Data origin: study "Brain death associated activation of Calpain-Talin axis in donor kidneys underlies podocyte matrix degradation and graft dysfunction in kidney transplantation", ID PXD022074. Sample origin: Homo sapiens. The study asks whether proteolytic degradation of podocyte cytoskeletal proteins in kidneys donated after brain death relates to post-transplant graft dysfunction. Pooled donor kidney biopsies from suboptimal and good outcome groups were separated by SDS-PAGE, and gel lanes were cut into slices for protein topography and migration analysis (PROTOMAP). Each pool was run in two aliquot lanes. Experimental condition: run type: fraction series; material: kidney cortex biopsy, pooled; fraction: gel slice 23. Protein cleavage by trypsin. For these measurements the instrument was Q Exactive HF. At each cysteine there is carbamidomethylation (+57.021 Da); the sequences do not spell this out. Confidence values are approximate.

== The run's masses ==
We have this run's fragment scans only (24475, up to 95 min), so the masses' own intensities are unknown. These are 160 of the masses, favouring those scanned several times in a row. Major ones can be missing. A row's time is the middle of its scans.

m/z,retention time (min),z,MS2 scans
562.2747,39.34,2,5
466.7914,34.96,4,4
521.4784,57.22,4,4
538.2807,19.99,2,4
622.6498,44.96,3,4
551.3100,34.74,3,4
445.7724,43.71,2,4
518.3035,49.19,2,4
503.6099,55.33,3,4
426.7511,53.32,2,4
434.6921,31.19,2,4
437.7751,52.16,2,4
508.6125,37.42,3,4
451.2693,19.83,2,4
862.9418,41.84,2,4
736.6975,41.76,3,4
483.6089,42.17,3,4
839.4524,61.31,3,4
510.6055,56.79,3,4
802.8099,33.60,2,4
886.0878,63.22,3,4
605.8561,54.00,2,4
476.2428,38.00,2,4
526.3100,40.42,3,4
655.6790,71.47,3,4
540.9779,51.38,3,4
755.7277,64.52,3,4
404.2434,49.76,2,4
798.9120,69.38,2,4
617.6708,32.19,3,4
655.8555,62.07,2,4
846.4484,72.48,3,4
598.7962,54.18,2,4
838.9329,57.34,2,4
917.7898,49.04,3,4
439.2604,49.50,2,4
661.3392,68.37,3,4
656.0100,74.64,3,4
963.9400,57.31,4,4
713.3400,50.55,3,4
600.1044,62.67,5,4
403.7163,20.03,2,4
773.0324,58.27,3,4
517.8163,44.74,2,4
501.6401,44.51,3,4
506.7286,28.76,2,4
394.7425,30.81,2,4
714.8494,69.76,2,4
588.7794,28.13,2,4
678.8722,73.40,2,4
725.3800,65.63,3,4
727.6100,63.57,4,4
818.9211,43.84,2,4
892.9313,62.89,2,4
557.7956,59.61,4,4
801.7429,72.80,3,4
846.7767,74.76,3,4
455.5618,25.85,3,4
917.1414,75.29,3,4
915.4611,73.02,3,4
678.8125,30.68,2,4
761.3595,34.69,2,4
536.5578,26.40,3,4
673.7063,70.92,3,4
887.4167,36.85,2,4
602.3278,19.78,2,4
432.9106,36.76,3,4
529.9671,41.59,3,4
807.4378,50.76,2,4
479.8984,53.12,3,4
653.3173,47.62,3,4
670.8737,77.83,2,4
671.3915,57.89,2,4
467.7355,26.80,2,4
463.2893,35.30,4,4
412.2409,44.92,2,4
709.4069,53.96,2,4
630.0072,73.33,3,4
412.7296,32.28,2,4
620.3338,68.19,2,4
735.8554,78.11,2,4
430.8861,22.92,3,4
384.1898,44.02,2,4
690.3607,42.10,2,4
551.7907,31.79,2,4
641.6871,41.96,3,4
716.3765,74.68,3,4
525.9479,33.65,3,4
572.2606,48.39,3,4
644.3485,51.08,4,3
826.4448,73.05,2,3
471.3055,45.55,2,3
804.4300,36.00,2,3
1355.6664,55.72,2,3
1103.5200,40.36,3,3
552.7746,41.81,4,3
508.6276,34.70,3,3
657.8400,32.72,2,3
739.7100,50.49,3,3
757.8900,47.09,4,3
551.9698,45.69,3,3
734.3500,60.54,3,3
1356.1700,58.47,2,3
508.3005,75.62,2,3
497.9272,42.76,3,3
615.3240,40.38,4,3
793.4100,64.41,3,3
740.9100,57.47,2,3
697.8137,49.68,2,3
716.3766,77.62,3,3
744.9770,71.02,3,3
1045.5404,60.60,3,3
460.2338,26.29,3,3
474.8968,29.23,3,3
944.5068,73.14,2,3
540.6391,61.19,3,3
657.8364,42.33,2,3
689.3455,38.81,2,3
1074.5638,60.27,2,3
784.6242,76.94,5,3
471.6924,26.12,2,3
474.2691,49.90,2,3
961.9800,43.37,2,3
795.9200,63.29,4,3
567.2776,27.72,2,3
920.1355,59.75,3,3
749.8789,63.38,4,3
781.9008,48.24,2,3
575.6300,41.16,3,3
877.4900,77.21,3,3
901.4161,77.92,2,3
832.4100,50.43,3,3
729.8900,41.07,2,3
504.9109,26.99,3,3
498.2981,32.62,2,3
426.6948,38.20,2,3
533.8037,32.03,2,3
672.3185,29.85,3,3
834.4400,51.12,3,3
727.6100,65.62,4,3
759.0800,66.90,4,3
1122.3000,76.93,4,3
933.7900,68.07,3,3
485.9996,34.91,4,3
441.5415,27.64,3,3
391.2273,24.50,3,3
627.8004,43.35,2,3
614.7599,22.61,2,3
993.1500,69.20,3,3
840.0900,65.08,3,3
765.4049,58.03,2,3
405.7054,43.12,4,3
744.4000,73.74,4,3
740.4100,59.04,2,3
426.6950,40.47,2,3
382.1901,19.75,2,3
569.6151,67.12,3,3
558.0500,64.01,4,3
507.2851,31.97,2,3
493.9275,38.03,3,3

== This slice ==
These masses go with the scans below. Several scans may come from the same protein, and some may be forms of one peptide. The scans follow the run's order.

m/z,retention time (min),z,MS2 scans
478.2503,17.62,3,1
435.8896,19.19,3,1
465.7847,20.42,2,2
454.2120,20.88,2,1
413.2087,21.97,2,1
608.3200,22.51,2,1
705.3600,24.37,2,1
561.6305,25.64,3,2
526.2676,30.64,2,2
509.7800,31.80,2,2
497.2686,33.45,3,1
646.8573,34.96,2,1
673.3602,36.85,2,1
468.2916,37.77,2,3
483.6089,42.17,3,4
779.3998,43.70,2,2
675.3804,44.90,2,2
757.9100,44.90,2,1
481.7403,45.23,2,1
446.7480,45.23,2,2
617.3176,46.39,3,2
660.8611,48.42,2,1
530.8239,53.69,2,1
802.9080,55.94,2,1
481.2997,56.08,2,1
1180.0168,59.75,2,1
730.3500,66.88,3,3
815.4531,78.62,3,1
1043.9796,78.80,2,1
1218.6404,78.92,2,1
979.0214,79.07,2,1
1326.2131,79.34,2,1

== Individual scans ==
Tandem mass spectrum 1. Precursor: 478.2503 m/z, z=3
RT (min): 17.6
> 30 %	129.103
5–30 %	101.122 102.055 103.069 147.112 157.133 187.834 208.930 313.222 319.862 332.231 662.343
Interpretation: KAIQESNDTNKGK
Estimated probability: 0.90
Interpreted peaks: 102.055 imm E; 129.103 y1-H2O; 147.112 y1; 313.222 b3; 332.231 y3; 662.343 y6

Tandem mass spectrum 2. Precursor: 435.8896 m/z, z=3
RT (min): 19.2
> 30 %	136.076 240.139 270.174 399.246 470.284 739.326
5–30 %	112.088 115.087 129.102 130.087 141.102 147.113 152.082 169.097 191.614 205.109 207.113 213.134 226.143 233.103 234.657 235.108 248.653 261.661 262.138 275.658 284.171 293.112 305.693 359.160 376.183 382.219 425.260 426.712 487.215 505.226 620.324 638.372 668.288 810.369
Interpretation: RKNPAAYENDK
Estimated probability: 0.99
Interpreted peaks: 112.088 imm R-NH3; 129.102 y1-H2O; 130.087 y1-NH3; 136.076 imm Y; 141.102 PA-CO internal; 147.113 y1; 169.097 PA internal; 191.614 b3-NH3++; 207.113 AY-CO internal; 235.108 AY internal; 240.139 b4-NH3++; 248.653 b4++; 262.138 y2; 275.658 b5-NH3++; 284.171 b5++; 293.112 YE internal; 359.160 y3-NH3; 376.183 y3; 382.219 b3-NH3; 399.246 b3; 487.215 y4-H2O; 505.226 y4; 638.372 b6; 668.288 y5; 739.326 y6; 810.369 y7

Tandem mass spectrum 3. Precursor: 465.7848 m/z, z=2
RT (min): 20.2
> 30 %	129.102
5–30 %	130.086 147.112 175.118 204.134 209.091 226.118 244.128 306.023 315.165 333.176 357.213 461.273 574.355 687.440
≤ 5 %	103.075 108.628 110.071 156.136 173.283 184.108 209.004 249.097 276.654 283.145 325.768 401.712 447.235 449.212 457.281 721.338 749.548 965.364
Interpretation: DKLIKEGK
Estimated probability: 0.99
Interpreted peaks: 129.102 y1-H2O; 130.086 y1-NH3; 147.112 y1; 204.134 y2; 226.118 b2-H2O; 244.128 b2; 315.165 y3-H2O; 333.176 y3; 357.213 b3; 461.273 y4; 574.355 y5; 687.440 y6

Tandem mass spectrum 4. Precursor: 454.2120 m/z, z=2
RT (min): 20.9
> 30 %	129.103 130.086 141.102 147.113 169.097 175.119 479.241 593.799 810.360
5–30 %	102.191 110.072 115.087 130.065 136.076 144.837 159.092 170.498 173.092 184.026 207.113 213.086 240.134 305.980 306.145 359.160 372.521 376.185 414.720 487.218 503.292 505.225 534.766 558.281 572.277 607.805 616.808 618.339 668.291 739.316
Compared with scan 2, the neutral mass is about 398.24 Da lighter. The peaks in common include that scan's y1, y3, y4, y5, y6 and y7. Moved by the same mass: that scan's b6 to 240.134 (b3 here).
Interpretation: PAAYENDK
Estimated probability: 0.99
Interpreted peaks: 129.103 y1-H2O; 130.086 y1-NH3; 136.076 imm Y; 141.102 a2; 147.113 y1; 169.097 b2; 240.134 b3; 306.145 AAY internal; 359.160 y3-NH3; 376.185 y3; 487.218 y4-H2O; 505.225 y4; 668.291 y5; 739.316 y6; 810.360 y7

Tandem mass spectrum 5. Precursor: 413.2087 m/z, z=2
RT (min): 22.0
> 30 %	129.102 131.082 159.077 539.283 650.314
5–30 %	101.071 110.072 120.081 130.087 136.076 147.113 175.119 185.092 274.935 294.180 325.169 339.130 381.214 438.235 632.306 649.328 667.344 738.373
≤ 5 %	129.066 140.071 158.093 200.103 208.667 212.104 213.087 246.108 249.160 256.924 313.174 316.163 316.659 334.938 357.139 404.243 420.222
Interpretation: SAQTGSFK
Estimated probability: 0.99
Interpreted peaks: 101.071 imm Q; 120.081 imm F; 129.102 y1-H2O; 130.087 y1-NH3; 131.082 a2; 147.113 y1; 159.077 b2; 200.103 AQ internal; 246.108 TGS internal; 294.180 y2; 325.169 y6-H2O++; 381.214 y3; 420.222 y4-H2O; 438.235 y4; 539.283 y5; 649.328 y6-H2O; 650.314 y6-NH3; 667.344 y6; 738.373 y7

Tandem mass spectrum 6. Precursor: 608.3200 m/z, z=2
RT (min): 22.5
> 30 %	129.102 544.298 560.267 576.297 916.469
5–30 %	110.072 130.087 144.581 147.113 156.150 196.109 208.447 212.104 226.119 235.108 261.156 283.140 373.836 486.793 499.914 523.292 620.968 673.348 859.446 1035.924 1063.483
Interpretation: NGKGSVLPNSDK
Estimated probability: 0.90
Interpreted peaks: 129.102 y1-H2O; 130.087 y1-NH3; 147.113 y1; 283.140 b3-NH3; 560.267 y5; 673.348 y6; 859.446 y8; 916.469 y9

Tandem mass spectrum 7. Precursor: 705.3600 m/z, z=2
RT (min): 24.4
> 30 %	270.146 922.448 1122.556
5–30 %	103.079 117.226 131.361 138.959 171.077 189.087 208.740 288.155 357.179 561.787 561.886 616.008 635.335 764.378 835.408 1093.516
Interpretation: STVSLSAESGKSEK
Estimated probability: 0.90
Interpreted peaks: 171.077 b2-H2O; 189.087 b2; 270.146 b3-H2O; 288.155 b3; 357.179 b4-H2O; 561.787 y11++; 635.335 y6; 764.378 y7; 835.408 y8; 922.448 y9; 1122.556 y11

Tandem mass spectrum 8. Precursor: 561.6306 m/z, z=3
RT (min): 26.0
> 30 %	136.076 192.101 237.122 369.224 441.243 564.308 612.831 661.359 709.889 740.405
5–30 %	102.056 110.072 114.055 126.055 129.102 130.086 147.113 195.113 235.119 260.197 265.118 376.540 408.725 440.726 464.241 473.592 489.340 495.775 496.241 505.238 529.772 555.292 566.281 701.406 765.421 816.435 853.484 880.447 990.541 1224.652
Interpretation: YTPPPHHIGKGEPRP
Estimated probability: 0.99
Interpreted peaks: 102.056 imm E; 110.072 imm H; 136.076 imm Y; 195.113 PP internal; 235.119 PH internal; 237.122 a2; 265.118 b2; 369.224 y3; 441.243 y12+++; 473.592 y13+++; 495.775 y9++; 555.292 y5; 564.308 y10++; 566.281 PPPHH internal; 612.831 y11++; 661.359 y12++; 709.889 y13++; 740.405 y7; 853.484 y8; 990.541 y9; 1224.652 y11

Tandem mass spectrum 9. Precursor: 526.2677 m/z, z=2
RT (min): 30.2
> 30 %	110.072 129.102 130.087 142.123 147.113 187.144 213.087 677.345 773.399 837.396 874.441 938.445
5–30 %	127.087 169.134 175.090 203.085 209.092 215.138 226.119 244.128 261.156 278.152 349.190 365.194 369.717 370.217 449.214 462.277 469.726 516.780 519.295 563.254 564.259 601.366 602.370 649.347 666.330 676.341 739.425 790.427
Interpretation: ITGNM[+15.9949]GLAMK
Estimated probability: 0.99
Interpreted peaks: 129.102 y1-H2O; 130.087 y1-NH3; 147.113 y1; 187.144 a2; 215.138 b2; 278.152 y2; 349.190 y3; 462.277 y4; 469.726 y9++; 519.295 y5; 666.330 y6; 773.399 y8-CH4SO; 837.396 y8; 874.441 y9-CH4SO; 938.445 y9

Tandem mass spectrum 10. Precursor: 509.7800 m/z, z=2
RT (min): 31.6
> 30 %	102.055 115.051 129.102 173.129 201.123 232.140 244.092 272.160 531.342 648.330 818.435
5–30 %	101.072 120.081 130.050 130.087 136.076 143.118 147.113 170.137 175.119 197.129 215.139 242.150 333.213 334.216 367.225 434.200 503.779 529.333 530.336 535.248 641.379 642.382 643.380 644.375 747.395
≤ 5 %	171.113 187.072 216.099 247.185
Interpretation: TVAVITSDGR
Estimated probability: 0.99
Interpreted peaks: 143.118 VA-CO internal; 171.113 VA internal; 173.129 a2; 175.119 y1; 197.129 IT-H2O internal; 201.123 b2; 215.139 IT internal; 232.140 y2; 272.160 b3; 434.200 y4; 535.248 y5; 648.330 y6; 747.395 y7; 818.435 y8

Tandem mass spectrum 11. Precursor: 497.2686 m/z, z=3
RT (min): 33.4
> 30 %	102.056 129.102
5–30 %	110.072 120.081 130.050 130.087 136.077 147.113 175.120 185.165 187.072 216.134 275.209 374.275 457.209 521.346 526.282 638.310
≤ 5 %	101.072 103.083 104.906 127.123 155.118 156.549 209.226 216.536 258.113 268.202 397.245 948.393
Interpretation: [+26.0157]-KLEEEGEQFVKK
Estimated probability: 0.90
Interpreted peaks: 101.072 imm Q; 102.056 imm E; 120.081 imm F; 127.123 a1; 129.102 y1-H2O; 130.087 y1-NH3; 147.113 y1; 155.118 b1; 268.202 b2; 275.209 y2; 374.275 y3; 397.245 b3; 521.346 y4; 638.310 b5-NH3

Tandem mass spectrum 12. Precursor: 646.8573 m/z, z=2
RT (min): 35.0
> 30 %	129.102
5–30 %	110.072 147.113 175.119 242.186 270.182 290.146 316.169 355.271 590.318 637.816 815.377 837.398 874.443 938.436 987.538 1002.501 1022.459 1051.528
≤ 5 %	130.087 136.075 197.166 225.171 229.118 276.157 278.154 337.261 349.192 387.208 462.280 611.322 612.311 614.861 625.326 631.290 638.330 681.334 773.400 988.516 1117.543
Relative to scan 9, the neutral mass is about 241.18 Da heavier. Shared peaks include scan 9's y1, y2, y3, y4, y8 and y9. Shifted by that mass, divided by the ion's charge: that scan's y9++ to 590.318 (y11++ here).
Interpretation: LKITGNM[+15.9949]GLAMK
Estimated probability: 0.99
Interpreted peaks: 129.102 y1-H2O; 130.087 y1-NH3; 147.113 y1; 242.186 b2; 278.154 y2; 316.169 LAM internal; 337.261 b3-H2O; 349.192 y3; 355.271 b3; 462.280 y4; 590.318 y11++; 614.861 precursor-CH4SO++; 773.400 y8-CH4SO; 837.398 y8; 874.443 y9-CH4SO; 938.436 y9; 1051.528 y10

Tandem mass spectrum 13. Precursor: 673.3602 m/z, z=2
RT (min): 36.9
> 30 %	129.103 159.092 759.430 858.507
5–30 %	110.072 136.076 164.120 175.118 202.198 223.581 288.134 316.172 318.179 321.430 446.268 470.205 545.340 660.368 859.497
Interpretation: EATWVVDVKNGK
Estimated probability: 0.99
Interpreted peaks: 129.103 y1-H2O; 159.092 imm W; 288.134 TW internal; 318.179 y3; 446.268 y4; 470.205 b4-H2O; 545.340 y5; 660.368 y6; 759.430 y7; 858.507 y8

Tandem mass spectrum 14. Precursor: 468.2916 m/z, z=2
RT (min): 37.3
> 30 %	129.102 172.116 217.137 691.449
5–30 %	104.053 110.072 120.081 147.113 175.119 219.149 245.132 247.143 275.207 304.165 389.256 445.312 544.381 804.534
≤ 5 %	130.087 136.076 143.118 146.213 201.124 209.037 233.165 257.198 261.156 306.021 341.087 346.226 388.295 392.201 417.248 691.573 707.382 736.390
Interpretation: MIFVGIKK
Estimated probability: 0.99
Interpreted peaks: 104.053 imm M; 120.081 imm F; 129.102 y1-H2O; 130.087 y1-NH3; 147.113 y1; 217.137 a2; 219.149 FV-CO internal; 245.132 b2; 247.143 FV internal; 257.198 y2-H2O; 275.207 y2; 304.165 FVG internal; 346.226 y6++; 388.295 y3; 392.201 b3; 417.248 IFVG internal; 445.312 y4; 544.381 y5; 691.449 y6; 804.534 y7

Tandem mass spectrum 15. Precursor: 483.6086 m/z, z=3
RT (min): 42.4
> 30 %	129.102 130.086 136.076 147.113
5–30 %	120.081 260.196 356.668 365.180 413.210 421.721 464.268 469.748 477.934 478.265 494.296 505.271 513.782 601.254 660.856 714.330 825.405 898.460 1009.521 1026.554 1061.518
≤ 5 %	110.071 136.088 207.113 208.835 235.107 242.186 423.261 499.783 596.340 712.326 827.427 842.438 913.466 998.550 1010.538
Interpretation: KEERADLIAYLK
Estimated probability: 0.99
Interpreted peaks: 129.102 y1-H2O; 130.086 y1-NH3; 136.076 imm Y; 147.113 y1; 207.113 AY-CO internal; 235.107 AY internal; 242.186 y2-H2O; 260.196 y2; 356.668 b6-NH3++; 365.180 b6++; 413.210 b7-NH3++; 421.721 b7++; 423.261 y3; 469.748 b8-NH3++; 477.934 precursor-NH3+++; 478.265 b8++; 494.296 y4; 505.271 b9-NH3++; 513.782 b9++; 596.340 y10++; 660.856 y11++; 712.326 b6-NH3; 825.405 b7-NH3; 842.438 b7; 1009.521 b9-NH3; 1026.554 b9

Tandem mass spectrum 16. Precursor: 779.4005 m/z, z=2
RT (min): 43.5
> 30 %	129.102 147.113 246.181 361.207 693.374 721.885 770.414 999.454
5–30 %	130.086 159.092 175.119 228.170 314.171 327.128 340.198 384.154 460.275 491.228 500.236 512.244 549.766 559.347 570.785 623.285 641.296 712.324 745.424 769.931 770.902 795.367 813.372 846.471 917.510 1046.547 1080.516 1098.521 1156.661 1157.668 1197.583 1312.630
Interpretation: DGPGGKEATWVVDVK
Estimated probability: 0.99
Interpreted peaks: 129.102 y1-H2O; 130.086 y1-NH3; 147.113 y1; 159.092 imm W; 228.170 y2-H2O; 246.181 y2; 314.171 VVD internal; 327.128 b4; 340.198 PGGK internal; 361.207 y3; 384.154 b5; 460.275 y4; 491.228 b10-H2O++; 500.236 b10++; 512.244 b6; 549.766 b11++; 559.347 y5; 623.285 b7-H2O; 641.296 b7; 693.374 y13++; 712.324 b8; 721.885 y14++; 745.424 y6; 795.367 b9-H2O; 813.372 b9; 846.471 y7; 917.510 y8; 999.454 b10; 1046.547 y9; 1080.516 b11-H2O; 1098.521 b11; 1197.583 b12; 1312.630 b13

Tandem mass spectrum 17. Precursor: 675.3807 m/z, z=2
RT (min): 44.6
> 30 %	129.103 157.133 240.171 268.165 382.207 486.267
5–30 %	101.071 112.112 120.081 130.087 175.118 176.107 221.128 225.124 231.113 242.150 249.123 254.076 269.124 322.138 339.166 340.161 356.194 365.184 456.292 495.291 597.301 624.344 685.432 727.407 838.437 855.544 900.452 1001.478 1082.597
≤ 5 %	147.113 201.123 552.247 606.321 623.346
Interpretation: [+26.0157]-LQNLQLQPGNAK
Estimated probability: 0.90
Interpreted peaks: 101.071 imm Q; 112.112 a1; 129.103 y1-H2O; 130.087 y1-NH3; 147.113 y1; 201.123 y2-NH3; 240.171 a2; 242.150 LQ internal; 268.165 b2; 269.124 PGN internal; 340.161 PGNA internal; 356.194 QNL internal; 365.184 b3-NH3; 382.207 b3; 486.267 y5; 495.291 b4; 597.301 y6-NH3; 606.321 b5-NH3; 623.346 b5; 727.407 y7; 838.437 y8-NH3; 1082.597 y10

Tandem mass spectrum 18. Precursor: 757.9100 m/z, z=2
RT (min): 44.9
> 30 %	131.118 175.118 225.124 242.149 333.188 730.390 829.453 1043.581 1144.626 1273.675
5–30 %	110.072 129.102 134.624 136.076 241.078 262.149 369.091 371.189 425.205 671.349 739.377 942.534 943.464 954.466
Interpretation: LQETTLVANQLRE
Estimated probability: 0.99
Interpreted peaks: 225.124 b2-NH3; 242.149 b2; 371.189 b3; 730.390 y6; 829.453 y7; 942.534 y8; 1043.581 y9; 1144.626 y10; 1273.675 y11

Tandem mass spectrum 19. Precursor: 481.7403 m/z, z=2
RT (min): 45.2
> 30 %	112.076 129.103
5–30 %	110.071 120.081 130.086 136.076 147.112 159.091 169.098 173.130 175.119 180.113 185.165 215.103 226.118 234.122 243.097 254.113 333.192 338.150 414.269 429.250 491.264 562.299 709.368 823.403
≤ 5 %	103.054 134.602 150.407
Interpretation: [+42.0106]-PNFAGTWK
Estimated probability: 0.99
Interpreted peaks: 112.076 a1; 120.081 imm F; 129.103 y1-H2O; 130.086 y1-NH3; 147.112 y1; 159.091 imm W; 226.118 a2; 254.113 b2; 333.192 y2; 491.264 y4; 562.299 y5; 709.368 y6; 823.403 y7

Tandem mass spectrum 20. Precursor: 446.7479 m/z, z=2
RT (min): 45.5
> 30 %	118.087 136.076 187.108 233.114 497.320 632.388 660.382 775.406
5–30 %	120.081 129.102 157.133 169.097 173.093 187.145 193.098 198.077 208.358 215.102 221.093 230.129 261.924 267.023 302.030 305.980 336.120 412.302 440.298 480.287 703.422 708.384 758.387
Interpretation: RGIIGYDV
Estimated probability: 0.99
Interpreted peaks: 118.087 y1; 136.076 imm Y; 193.098 GY-CO internal; 215.102 y2-H2O; 221.093 GY internal; 233.114 y2; 336.120 GYD internal; 412.302 a4; 440.298 b4; 480.287 b5-NH3; 497.320 b5; 632.388 a6; 660.382 b6; 758.387 b7-NH3; 775.406 b7

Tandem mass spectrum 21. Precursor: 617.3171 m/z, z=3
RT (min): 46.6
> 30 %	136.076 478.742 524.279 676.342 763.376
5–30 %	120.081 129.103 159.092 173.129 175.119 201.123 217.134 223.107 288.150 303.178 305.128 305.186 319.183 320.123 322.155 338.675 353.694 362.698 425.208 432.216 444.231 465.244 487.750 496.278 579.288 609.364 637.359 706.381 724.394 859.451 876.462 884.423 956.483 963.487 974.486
Interpretation: MRHVISYSLSPFEQR
Estimated probability: 0.99
Interpreted peaks: 120.081 imm F; 136.076 imm Y; 173.129 IS-CO internal; 175.119 y1; 201.123 IS internal; 288.150 b2; 303.178 y2; 319.183 b5++; 338.675 y5++; 353.694 b6-H2O++; 362.698 b6++; 425.208 b3; 432.216 y3; 444.231 b7++; 478.742 b8-H2O++; 487.750 b8++; 496.278 a4; 524.279 b4; 579.288 y4; 609.364 a5; 637.359 b5; 676.342 y5; 706.381 b6-H2O; 724.394 b6; 763.376 y6; 876.462 y7; 956.483 b8-H2O; 963.487 y8; 974.486 b8

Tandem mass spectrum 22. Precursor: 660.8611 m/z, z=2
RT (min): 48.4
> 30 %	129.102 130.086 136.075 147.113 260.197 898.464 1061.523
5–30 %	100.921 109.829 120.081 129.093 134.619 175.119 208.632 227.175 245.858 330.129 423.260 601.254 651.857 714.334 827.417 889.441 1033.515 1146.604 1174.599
Compared with scan 15, the neutral mass is about 128.10 Da lighter. Shared peaks include that scan's y1, y2 and y3. Shifted by that mass: that scan's b7 to 714.334 (b6 here), b9 to 898.464 (b8 here).
Interpretation: EERADLIAYLK
Estimated probability: 0.99
Interpreted peaks: 129.102 y1-H2O; 130.086 y1-NH3; 136.075 imm Y; 147.113 y1; 227.175 LI internal; 260.197 y2; 423.260 y3; 601.254 b5; 651.857 precursor-H2O++; 714.334 b6; 827.417 b7; 898.464 b8; 1061.523 b9; 1174.599 b10

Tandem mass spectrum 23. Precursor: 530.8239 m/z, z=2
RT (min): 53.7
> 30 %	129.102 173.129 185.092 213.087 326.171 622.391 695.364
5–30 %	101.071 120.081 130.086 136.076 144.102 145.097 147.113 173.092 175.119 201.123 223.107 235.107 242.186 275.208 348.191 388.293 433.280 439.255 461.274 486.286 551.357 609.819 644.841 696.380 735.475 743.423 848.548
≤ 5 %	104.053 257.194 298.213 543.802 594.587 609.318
Interpretation: [+26.0157]-ADLIAYLKK
Estimated probability: 0.85
Interpreted peaks: 129.102 y1-H2O; 130.086 y1-NH3; 136.076 imm Y; 147.113 y1; 185.092 a2; 213.087 b2; 235.107 AY internal; 242.186 LK internal; 275.208 y2; 298.213 LIA internal; 326.171 b3; 348.191 IAY internal; 388.293 y3; 439.255 b4; 461.274 LIAY internal; 551.357 y4; 622.391 y5; 735.475 y6

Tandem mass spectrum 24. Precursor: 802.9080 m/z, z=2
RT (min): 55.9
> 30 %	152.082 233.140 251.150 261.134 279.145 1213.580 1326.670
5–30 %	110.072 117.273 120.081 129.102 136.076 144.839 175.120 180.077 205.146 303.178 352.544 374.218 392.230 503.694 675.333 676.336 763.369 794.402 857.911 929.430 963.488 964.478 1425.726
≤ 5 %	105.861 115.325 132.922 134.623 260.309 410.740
Against scan 21, this peptide measures about 245.13 Da lighter. The peaks in common include that scan's y1, y2, y5, y6 and y8. Shifted by that mass: that scan's b3 to 180.077 (b1 here), b4 to 279.145 (b2 here), b5 to 392.230 (b3 here).
Interpretation: [+42.0106]-HVISYSLSPFEQR
Estimated probability: 0.75
Interpreted peaks: 110.072 imm H; 120.081 imm F; 136.076 imm Y; 152.082 a1; 175.120 y1; 180.077 b1; 251.150 a2; 261.134 b2-H2O; 279.145 b2; 303.178 y2; 374.218 b3-H2O; 392.230 b3; 676.336 y5; 763.369 y6; 794.402 precursor-NH3++; 963.488 y8; 1213.580 y10; 1326.670 y11; 1425.726 y12

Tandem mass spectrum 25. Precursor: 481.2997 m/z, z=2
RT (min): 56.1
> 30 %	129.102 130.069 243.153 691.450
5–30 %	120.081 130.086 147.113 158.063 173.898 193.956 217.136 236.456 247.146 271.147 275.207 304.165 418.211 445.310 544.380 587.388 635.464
Against scan 14, the neutral mass is about 26.02 Da heavier. The peaks in common include scan 14's y1, y2, y4, y5 and y6. Moved by the same mass: scan 14's b2 to 271.147, b3 to 418.211.
Interpretation: [+26.0157]-MIFVGIKK
Estimated probability: 0.85
Interpreted peaks: 120.081 imm F; 129.102 y1-H2O; 130.069 a1; 130.086 y1-NH3; 147.113 y1; 158.063 b1; 243.153 a2; 271.147 b2; 275.207 y2; 304.165 FVG internal; 418.211 b3; 445.310 y4; 544.380 y5; 691.450 y6

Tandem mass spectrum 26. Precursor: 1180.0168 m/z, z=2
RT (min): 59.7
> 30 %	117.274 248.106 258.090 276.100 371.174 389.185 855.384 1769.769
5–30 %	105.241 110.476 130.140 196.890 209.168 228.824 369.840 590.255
Interpretation: [+43.0058]-MTLSNPSELDELMSEEAYEK
Estimated probability: 0.40
Interpreted peaks: 248.106 a2; 258.090 b2-H2O; 276.100 b2; 371.174 b3-H2O; 389.185 b3; 590.255 b5; 855.384 y7; 1769.769 y15

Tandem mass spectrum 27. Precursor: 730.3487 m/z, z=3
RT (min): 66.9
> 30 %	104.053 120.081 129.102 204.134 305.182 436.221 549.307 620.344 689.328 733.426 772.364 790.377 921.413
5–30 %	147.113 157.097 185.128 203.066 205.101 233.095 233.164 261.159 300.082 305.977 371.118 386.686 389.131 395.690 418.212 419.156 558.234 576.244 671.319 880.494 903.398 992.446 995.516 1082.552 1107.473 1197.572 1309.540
Interpretation: KADCTITMADSDFLALMTGK
Estimated probability: 0.99
Interpreted peaks: 104.053 imm M; 120.081 imm F; 129.102 y1-H2O; 147.113 y1; 185.128 LA internal; 203.066 DS internal; 204.134 y2; 205.101 TM-CO internal; 233.095 TM internal; 233.164 FL-CO internal; 261.159 FL internal; 305.182 y3; 386.686 b7-H2O++; 389.131 ADSD internal; 395.690 b7++; 418.212 y4-H2O; 419.156 TMAD internal; 436.221 y4; 549.307 y5; 558.234 b5-H2O; 576.244 b5; 620.344 y6; 671.319 b6-H2O; 689.328 b6; 733.426 y7; 772.364 b7-H2O; 790.377 b7; 880.494 y8; 903.398 b8-H2O; 921.413 b8; 992.446 b9; 995.516 y9; 1082.552 y10; 1107.473 b10; 1197.572 y11; 1309.540 b12

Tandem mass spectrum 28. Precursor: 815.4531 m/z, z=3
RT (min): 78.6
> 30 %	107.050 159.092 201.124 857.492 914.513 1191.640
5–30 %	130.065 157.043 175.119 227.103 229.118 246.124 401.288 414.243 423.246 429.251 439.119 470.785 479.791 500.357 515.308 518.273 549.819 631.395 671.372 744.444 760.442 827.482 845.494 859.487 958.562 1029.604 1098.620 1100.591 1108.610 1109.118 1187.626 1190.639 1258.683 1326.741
Interpretation: DLPPSVHLLTLASWGPEMVLLR
Estimated probability: 0.99
Interpreted peaks: 159.092 imm W; 175.119 y1; 201.124 a2; 227.103 PE internal; 229.118 b2; 401.288 y3; 429.251 y7++; 500.357 y4; 518.273 PPSVH internal; 631.395 y5; 760.442 y6; 857.492 y7; 914.513 y8; 1100.591 y9; 1108.610 y20++; 1109.118 y20++ M+1; 1187.626 y10; 1326.741 b13-H2O

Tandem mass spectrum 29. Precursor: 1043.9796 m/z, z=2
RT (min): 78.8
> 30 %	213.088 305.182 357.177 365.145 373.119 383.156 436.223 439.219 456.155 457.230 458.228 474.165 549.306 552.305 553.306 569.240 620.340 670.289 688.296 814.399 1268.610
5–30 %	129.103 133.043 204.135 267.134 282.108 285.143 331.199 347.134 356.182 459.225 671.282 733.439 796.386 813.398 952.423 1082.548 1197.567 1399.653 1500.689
Relative to scan 27, this peptide measures about 102.08 Da lighter. Recurring here: that scan's y2, y3, y4, y5, y6, y7, y10 and y11. Shifted by that mass: scan 27's b5 to 474.165 (b4 here), b7 to 688.296 (b6 here).
Interpretation: [+26.0157]-ADCTITMADSDFLALMTGK
Estimated probability: 0.90
Interpreted peaks: 129.103 y1-H2O; 133.043 imm C(cam); 204.135 y2; 213.088 b2; 305.182 y3; 373.119 b3; 436.223 y4; 456.155 b4-H2O; 474.165 b4; 549.306 y5; 569.240 b5-H2O; 620.340 y6; 670.289 b6-H2O; 688.296 b6; 733.439 y7; 1082.548 y10; 1197.567 y11; 1268.610 y12; 1399.653 y13; 1500.689 y14

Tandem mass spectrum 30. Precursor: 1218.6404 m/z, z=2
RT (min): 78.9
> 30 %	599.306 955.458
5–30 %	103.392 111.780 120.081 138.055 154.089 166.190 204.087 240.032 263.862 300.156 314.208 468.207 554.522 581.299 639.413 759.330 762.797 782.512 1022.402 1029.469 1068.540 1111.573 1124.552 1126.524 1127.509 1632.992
Interpretation: IEGIADLGEMILLLPVCPPEEK
Estimated probability: 0.60
Interpreted peaks: 300.156 b3; 581.299 b6-H2O; 599.306 b6; 759.330 y6; 955.458 y8; 1068.540 y9

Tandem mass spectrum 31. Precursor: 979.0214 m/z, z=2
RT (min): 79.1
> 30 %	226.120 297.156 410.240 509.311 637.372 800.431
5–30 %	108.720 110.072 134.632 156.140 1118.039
Interpretation: [+26.0157]-AQALVQYLEEPLTQVAAS
Estimated probability: 0.40
Interpreted peaks: 226.120 b2; 297.156 b3; 410.240 b4; 509.311 b5; 637.372 b6; 800.431 b7

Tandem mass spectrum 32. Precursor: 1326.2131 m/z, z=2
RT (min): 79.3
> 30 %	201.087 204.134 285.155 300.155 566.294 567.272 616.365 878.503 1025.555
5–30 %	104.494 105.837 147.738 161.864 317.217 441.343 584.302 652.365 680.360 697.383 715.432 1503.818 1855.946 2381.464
Interpretation: EAVLNGLVATEVLMWFYVGEIIGK
Estimated probability: 0.90
Interpreted peaks: 201.087 b2; 204.134 y2; 285.155 LNG internal; 300.155 b3; 317.217 y3; 566.294 b6-H2O; 567.272 b6-NH3; 584.302 b6; 616.365 y6; 680.360 b7-NH3; 697.383 b7; 715.432 y7; 878.503 y8; 1025.555 y9; 1855.946 y16

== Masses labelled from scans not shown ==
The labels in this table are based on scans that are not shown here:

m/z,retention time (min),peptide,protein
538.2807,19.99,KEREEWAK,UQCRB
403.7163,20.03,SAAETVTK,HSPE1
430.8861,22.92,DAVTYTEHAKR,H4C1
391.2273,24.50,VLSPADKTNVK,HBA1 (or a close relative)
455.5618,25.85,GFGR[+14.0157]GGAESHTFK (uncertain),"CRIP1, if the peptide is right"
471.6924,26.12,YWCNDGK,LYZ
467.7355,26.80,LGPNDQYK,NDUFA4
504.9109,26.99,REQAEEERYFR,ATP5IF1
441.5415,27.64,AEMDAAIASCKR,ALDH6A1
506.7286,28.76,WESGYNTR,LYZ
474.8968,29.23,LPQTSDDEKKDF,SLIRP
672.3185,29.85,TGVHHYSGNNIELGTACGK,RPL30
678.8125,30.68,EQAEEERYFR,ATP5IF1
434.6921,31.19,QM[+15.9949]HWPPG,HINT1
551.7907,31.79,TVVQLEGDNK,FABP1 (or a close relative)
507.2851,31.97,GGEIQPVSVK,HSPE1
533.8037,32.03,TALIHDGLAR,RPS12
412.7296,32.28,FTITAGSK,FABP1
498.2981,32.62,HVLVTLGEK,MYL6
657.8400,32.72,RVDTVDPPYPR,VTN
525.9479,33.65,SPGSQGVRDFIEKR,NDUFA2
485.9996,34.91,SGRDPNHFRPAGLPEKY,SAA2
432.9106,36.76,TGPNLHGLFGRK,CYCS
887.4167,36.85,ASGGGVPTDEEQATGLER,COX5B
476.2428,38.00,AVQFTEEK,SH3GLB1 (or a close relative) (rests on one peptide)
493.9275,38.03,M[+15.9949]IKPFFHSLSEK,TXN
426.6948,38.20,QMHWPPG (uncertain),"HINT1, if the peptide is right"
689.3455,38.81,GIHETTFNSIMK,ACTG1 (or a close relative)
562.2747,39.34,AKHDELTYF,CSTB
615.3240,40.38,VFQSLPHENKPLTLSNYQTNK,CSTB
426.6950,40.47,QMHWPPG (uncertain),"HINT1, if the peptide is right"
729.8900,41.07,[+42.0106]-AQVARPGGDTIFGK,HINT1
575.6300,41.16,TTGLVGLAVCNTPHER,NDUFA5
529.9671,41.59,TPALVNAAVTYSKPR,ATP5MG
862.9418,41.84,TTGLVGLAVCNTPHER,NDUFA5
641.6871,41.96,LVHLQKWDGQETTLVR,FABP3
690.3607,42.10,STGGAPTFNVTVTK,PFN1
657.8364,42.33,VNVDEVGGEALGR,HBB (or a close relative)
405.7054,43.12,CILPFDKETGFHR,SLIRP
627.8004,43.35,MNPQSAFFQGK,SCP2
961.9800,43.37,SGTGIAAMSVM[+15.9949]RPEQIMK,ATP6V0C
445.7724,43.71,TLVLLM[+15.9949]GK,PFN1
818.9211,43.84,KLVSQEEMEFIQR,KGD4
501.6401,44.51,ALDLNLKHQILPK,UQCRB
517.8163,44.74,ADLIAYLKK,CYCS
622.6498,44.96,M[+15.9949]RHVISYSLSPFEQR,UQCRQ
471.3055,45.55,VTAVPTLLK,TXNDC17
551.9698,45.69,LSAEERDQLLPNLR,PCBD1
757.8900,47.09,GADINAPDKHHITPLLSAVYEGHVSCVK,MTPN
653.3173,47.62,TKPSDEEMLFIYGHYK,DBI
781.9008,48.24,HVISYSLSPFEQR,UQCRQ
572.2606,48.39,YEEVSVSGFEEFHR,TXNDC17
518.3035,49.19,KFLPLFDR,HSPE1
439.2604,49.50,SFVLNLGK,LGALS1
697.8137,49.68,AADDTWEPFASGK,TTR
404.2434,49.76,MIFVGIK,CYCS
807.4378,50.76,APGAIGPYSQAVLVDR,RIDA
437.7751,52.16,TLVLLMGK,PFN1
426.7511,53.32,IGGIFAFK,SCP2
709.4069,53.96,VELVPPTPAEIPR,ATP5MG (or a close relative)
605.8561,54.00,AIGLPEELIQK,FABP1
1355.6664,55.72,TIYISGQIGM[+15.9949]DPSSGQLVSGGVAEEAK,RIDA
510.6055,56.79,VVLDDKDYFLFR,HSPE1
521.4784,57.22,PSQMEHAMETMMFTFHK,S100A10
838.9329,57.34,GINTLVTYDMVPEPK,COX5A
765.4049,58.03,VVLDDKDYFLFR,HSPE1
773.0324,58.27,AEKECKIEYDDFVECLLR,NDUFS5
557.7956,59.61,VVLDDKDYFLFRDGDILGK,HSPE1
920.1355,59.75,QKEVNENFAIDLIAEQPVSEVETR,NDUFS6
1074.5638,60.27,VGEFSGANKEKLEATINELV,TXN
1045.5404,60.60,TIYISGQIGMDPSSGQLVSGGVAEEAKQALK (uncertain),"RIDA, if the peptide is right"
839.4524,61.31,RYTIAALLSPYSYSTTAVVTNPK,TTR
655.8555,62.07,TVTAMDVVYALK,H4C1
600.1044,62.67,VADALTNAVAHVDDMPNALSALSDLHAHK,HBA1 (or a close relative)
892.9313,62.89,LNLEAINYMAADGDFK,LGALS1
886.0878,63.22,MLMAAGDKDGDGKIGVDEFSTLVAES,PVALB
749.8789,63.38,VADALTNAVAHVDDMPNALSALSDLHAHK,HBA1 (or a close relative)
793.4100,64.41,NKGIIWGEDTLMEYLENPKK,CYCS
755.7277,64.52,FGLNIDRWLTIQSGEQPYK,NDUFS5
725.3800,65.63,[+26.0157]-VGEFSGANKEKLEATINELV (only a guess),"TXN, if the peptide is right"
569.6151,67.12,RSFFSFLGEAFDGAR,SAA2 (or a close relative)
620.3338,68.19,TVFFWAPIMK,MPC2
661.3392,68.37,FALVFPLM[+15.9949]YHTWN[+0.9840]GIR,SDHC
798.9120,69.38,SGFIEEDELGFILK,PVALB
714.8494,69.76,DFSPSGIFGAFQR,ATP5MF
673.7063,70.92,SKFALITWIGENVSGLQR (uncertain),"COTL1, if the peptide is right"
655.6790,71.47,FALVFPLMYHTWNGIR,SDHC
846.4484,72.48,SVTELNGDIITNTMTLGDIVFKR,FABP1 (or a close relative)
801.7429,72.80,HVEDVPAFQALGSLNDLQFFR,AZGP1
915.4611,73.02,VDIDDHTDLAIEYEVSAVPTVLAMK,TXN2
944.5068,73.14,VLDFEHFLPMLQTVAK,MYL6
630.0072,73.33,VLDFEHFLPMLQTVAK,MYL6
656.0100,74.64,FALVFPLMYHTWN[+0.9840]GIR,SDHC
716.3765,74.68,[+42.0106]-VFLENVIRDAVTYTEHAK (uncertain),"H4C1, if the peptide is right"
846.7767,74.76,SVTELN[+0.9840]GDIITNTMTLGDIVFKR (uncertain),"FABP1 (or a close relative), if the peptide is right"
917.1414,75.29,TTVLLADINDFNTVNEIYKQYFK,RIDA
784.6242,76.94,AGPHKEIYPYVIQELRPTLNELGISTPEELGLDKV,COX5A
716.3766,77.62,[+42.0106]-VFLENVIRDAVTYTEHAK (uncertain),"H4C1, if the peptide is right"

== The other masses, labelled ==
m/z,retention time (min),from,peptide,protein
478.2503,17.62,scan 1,KAIQESNDTNKGK,C18orf32
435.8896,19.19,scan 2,RKNPAAYENDK,UQCRQ
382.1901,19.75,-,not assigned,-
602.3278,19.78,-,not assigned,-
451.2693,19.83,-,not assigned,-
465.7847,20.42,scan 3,DKLIKEGK,NDUFS5
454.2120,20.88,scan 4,PAAYENDK,UQCRQ
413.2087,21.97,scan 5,SAQTGSFK,ATP5MG (or a close relative)
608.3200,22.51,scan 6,NGKGSVLPNSDK,SCP2
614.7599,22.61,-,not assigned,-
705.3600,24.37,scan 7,STVSLSAESGKSEK,NDUFV3
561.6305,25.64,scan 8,YTPPPHHIGKGEPRP,NDUFS5
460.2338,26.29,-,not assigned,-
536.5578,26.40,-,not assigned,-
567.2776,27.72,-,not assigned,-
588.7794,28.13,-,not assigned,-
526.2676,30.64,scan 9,ITGNM[+15.9949]GLAMK,SCP2
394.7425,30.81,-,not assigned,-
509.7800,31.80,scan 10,TVAVITSDGR,LSM8
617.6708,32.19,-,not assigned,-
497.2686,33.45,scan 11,[+26.0157]-KLEEEGEQFVKK,SCP2
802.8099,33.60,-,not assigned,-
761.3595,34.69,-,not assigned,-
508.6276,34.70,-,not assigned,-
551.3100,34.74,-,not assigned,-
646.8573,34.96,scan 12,LKITGNM[+15.9949]GLAMK,SCP2
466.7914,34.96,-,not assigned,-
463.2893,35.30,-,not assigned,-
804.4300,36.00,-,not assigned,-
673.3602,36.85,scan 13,EATWVVDVKNGK,SCP2
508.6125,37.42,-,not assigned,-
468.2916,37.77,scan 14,MIFVGIKK,CYCS
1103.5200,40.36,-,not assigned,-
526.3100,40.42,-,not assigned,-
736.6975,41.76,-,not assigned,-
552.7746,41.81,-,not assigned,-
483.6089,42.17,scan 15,KEERADLIAYLK,CYCS
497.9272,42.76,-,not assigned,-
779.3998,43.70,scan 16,DGPGGKEATWVVDVK,SCP2
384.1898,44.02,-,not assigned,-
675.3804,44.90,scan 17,[+26.0157]-LQNLQLQPGNAK,SCP2
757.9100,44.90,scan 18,LQETTLVANQLRE,MAN2B1
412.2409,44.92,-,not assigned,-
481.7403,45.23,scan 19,[+42.0106]-PNFAGTWK,CRABP1
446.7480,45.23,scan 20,RGIIGYDV,ATP5MG
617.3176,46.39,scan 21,MRHVISYSLSPFEQR,UQCRQ
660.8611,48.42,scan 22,EERADLIAYLK,CYCS
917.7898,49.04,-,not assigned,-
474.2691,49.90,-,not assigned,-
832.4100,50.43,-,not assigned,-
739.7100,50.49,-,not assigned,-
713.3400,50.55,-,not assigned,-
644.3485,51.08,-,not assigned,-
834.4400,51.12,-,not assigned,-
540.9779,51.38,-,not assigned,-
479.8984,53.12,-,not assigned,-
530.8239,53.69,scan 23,[+26.0157]-ADLIAYLKK,CYCS
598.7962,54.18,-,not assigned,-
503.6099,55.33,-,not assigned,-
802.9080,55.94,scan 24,[+42.0106]-HVISYSLSPFEQR (uncertain),"UQCRQ, if the peptide is right"
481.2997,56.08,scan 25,[+26.0157]-MIFVGIKK,CYCS
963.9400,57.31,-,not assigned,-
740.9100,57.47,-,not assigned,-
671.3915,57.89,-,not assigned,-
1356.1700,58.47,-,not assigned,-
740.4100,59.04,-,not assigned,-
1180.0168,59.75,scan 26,[+43.0058]-MTLSNPSELDELMSEEAYEK (only a guess),"GCSH, if the peptide is right"
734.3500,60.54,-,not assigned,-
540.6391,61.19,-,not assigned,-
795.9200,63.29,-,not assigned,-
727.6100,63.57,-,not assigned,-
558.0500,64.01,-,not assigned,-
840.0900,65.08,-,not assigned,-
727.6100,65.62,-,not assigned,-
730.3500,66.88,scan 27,KADCTITMADSDFLALMTGK,SCP2
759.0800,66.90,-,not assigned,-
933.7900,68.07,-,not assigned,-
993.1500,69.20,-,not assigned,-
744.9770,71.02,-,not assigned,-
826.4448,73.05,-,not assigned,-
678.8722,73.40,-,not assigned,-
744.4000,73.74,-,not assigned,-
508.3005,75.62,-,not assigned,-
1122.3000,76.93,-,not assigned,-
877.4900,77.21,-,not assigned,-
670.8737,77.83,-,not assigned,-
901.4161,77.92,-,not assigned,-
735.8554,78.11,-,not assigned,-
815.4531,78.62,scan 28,DLPPSVHLLTLASWGPEMVLLR,MAN2B1
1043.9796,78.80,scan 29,[+26.0157]-ADCTITMADSDFLALMTGK,SCP2
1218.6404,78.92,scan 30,IEGIADLGEMILLLPVCPPEEK (uncertain),"GSTA1, if the peptide is right"
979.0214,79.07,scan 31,[+26.0157]-AQALVQYLEEPLTQVAAS (only a guess),"LAMTOR2, if the peptide is right"
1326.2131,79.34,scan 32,EAVLNGLVATEVLMWFYVGEIIGK,ATP5MG

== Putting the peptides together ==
- Scans 2, 4 and 21: 3 peptides of Cytochrome b-c1 complex subunit 8 (UQCRQ, O14949). These scans cover residues 11-25 and 72-82 of its 82 residues. Scan 24 may belong here too.
- Scans 3 and 8: 2 peptides of NADH dehydrogenase [ubiquinone] iron-sulfur protein 5 (NDUFS5, O43920). These scans cover residues 84-106 of its 106 residues.
- Scans 5, 20 and 32: 3 peptides of ATP synthase F(0) complex subunit g, mitochondrial (ATP5MG, O75964). These scans cover residues 59-66 and 72-103 of its 103 residues. 1 of the peptides could also come from a close relative.
- Scans 6, 9, 11, 12, 13, 16, 17, 27 and 29: 9 peptides of Sterol carrier protein 2 (SCP2, P22307). These scans cover residues 443-454, 465-511 and 523-546 of its 547 residues.
- Scans 14, 15, 22, 23 and 25: 4 peptides of Cytochrome c (CYCS, P99999). These scans cover residues 81-101 of its 105 residues.
- Scans 18 and 28: 2 peptides of Lysosomal alpha-mannosidase (MAN2B1, O00754). These scans cover residues 895-916 and 951-963 of its 1011 residues.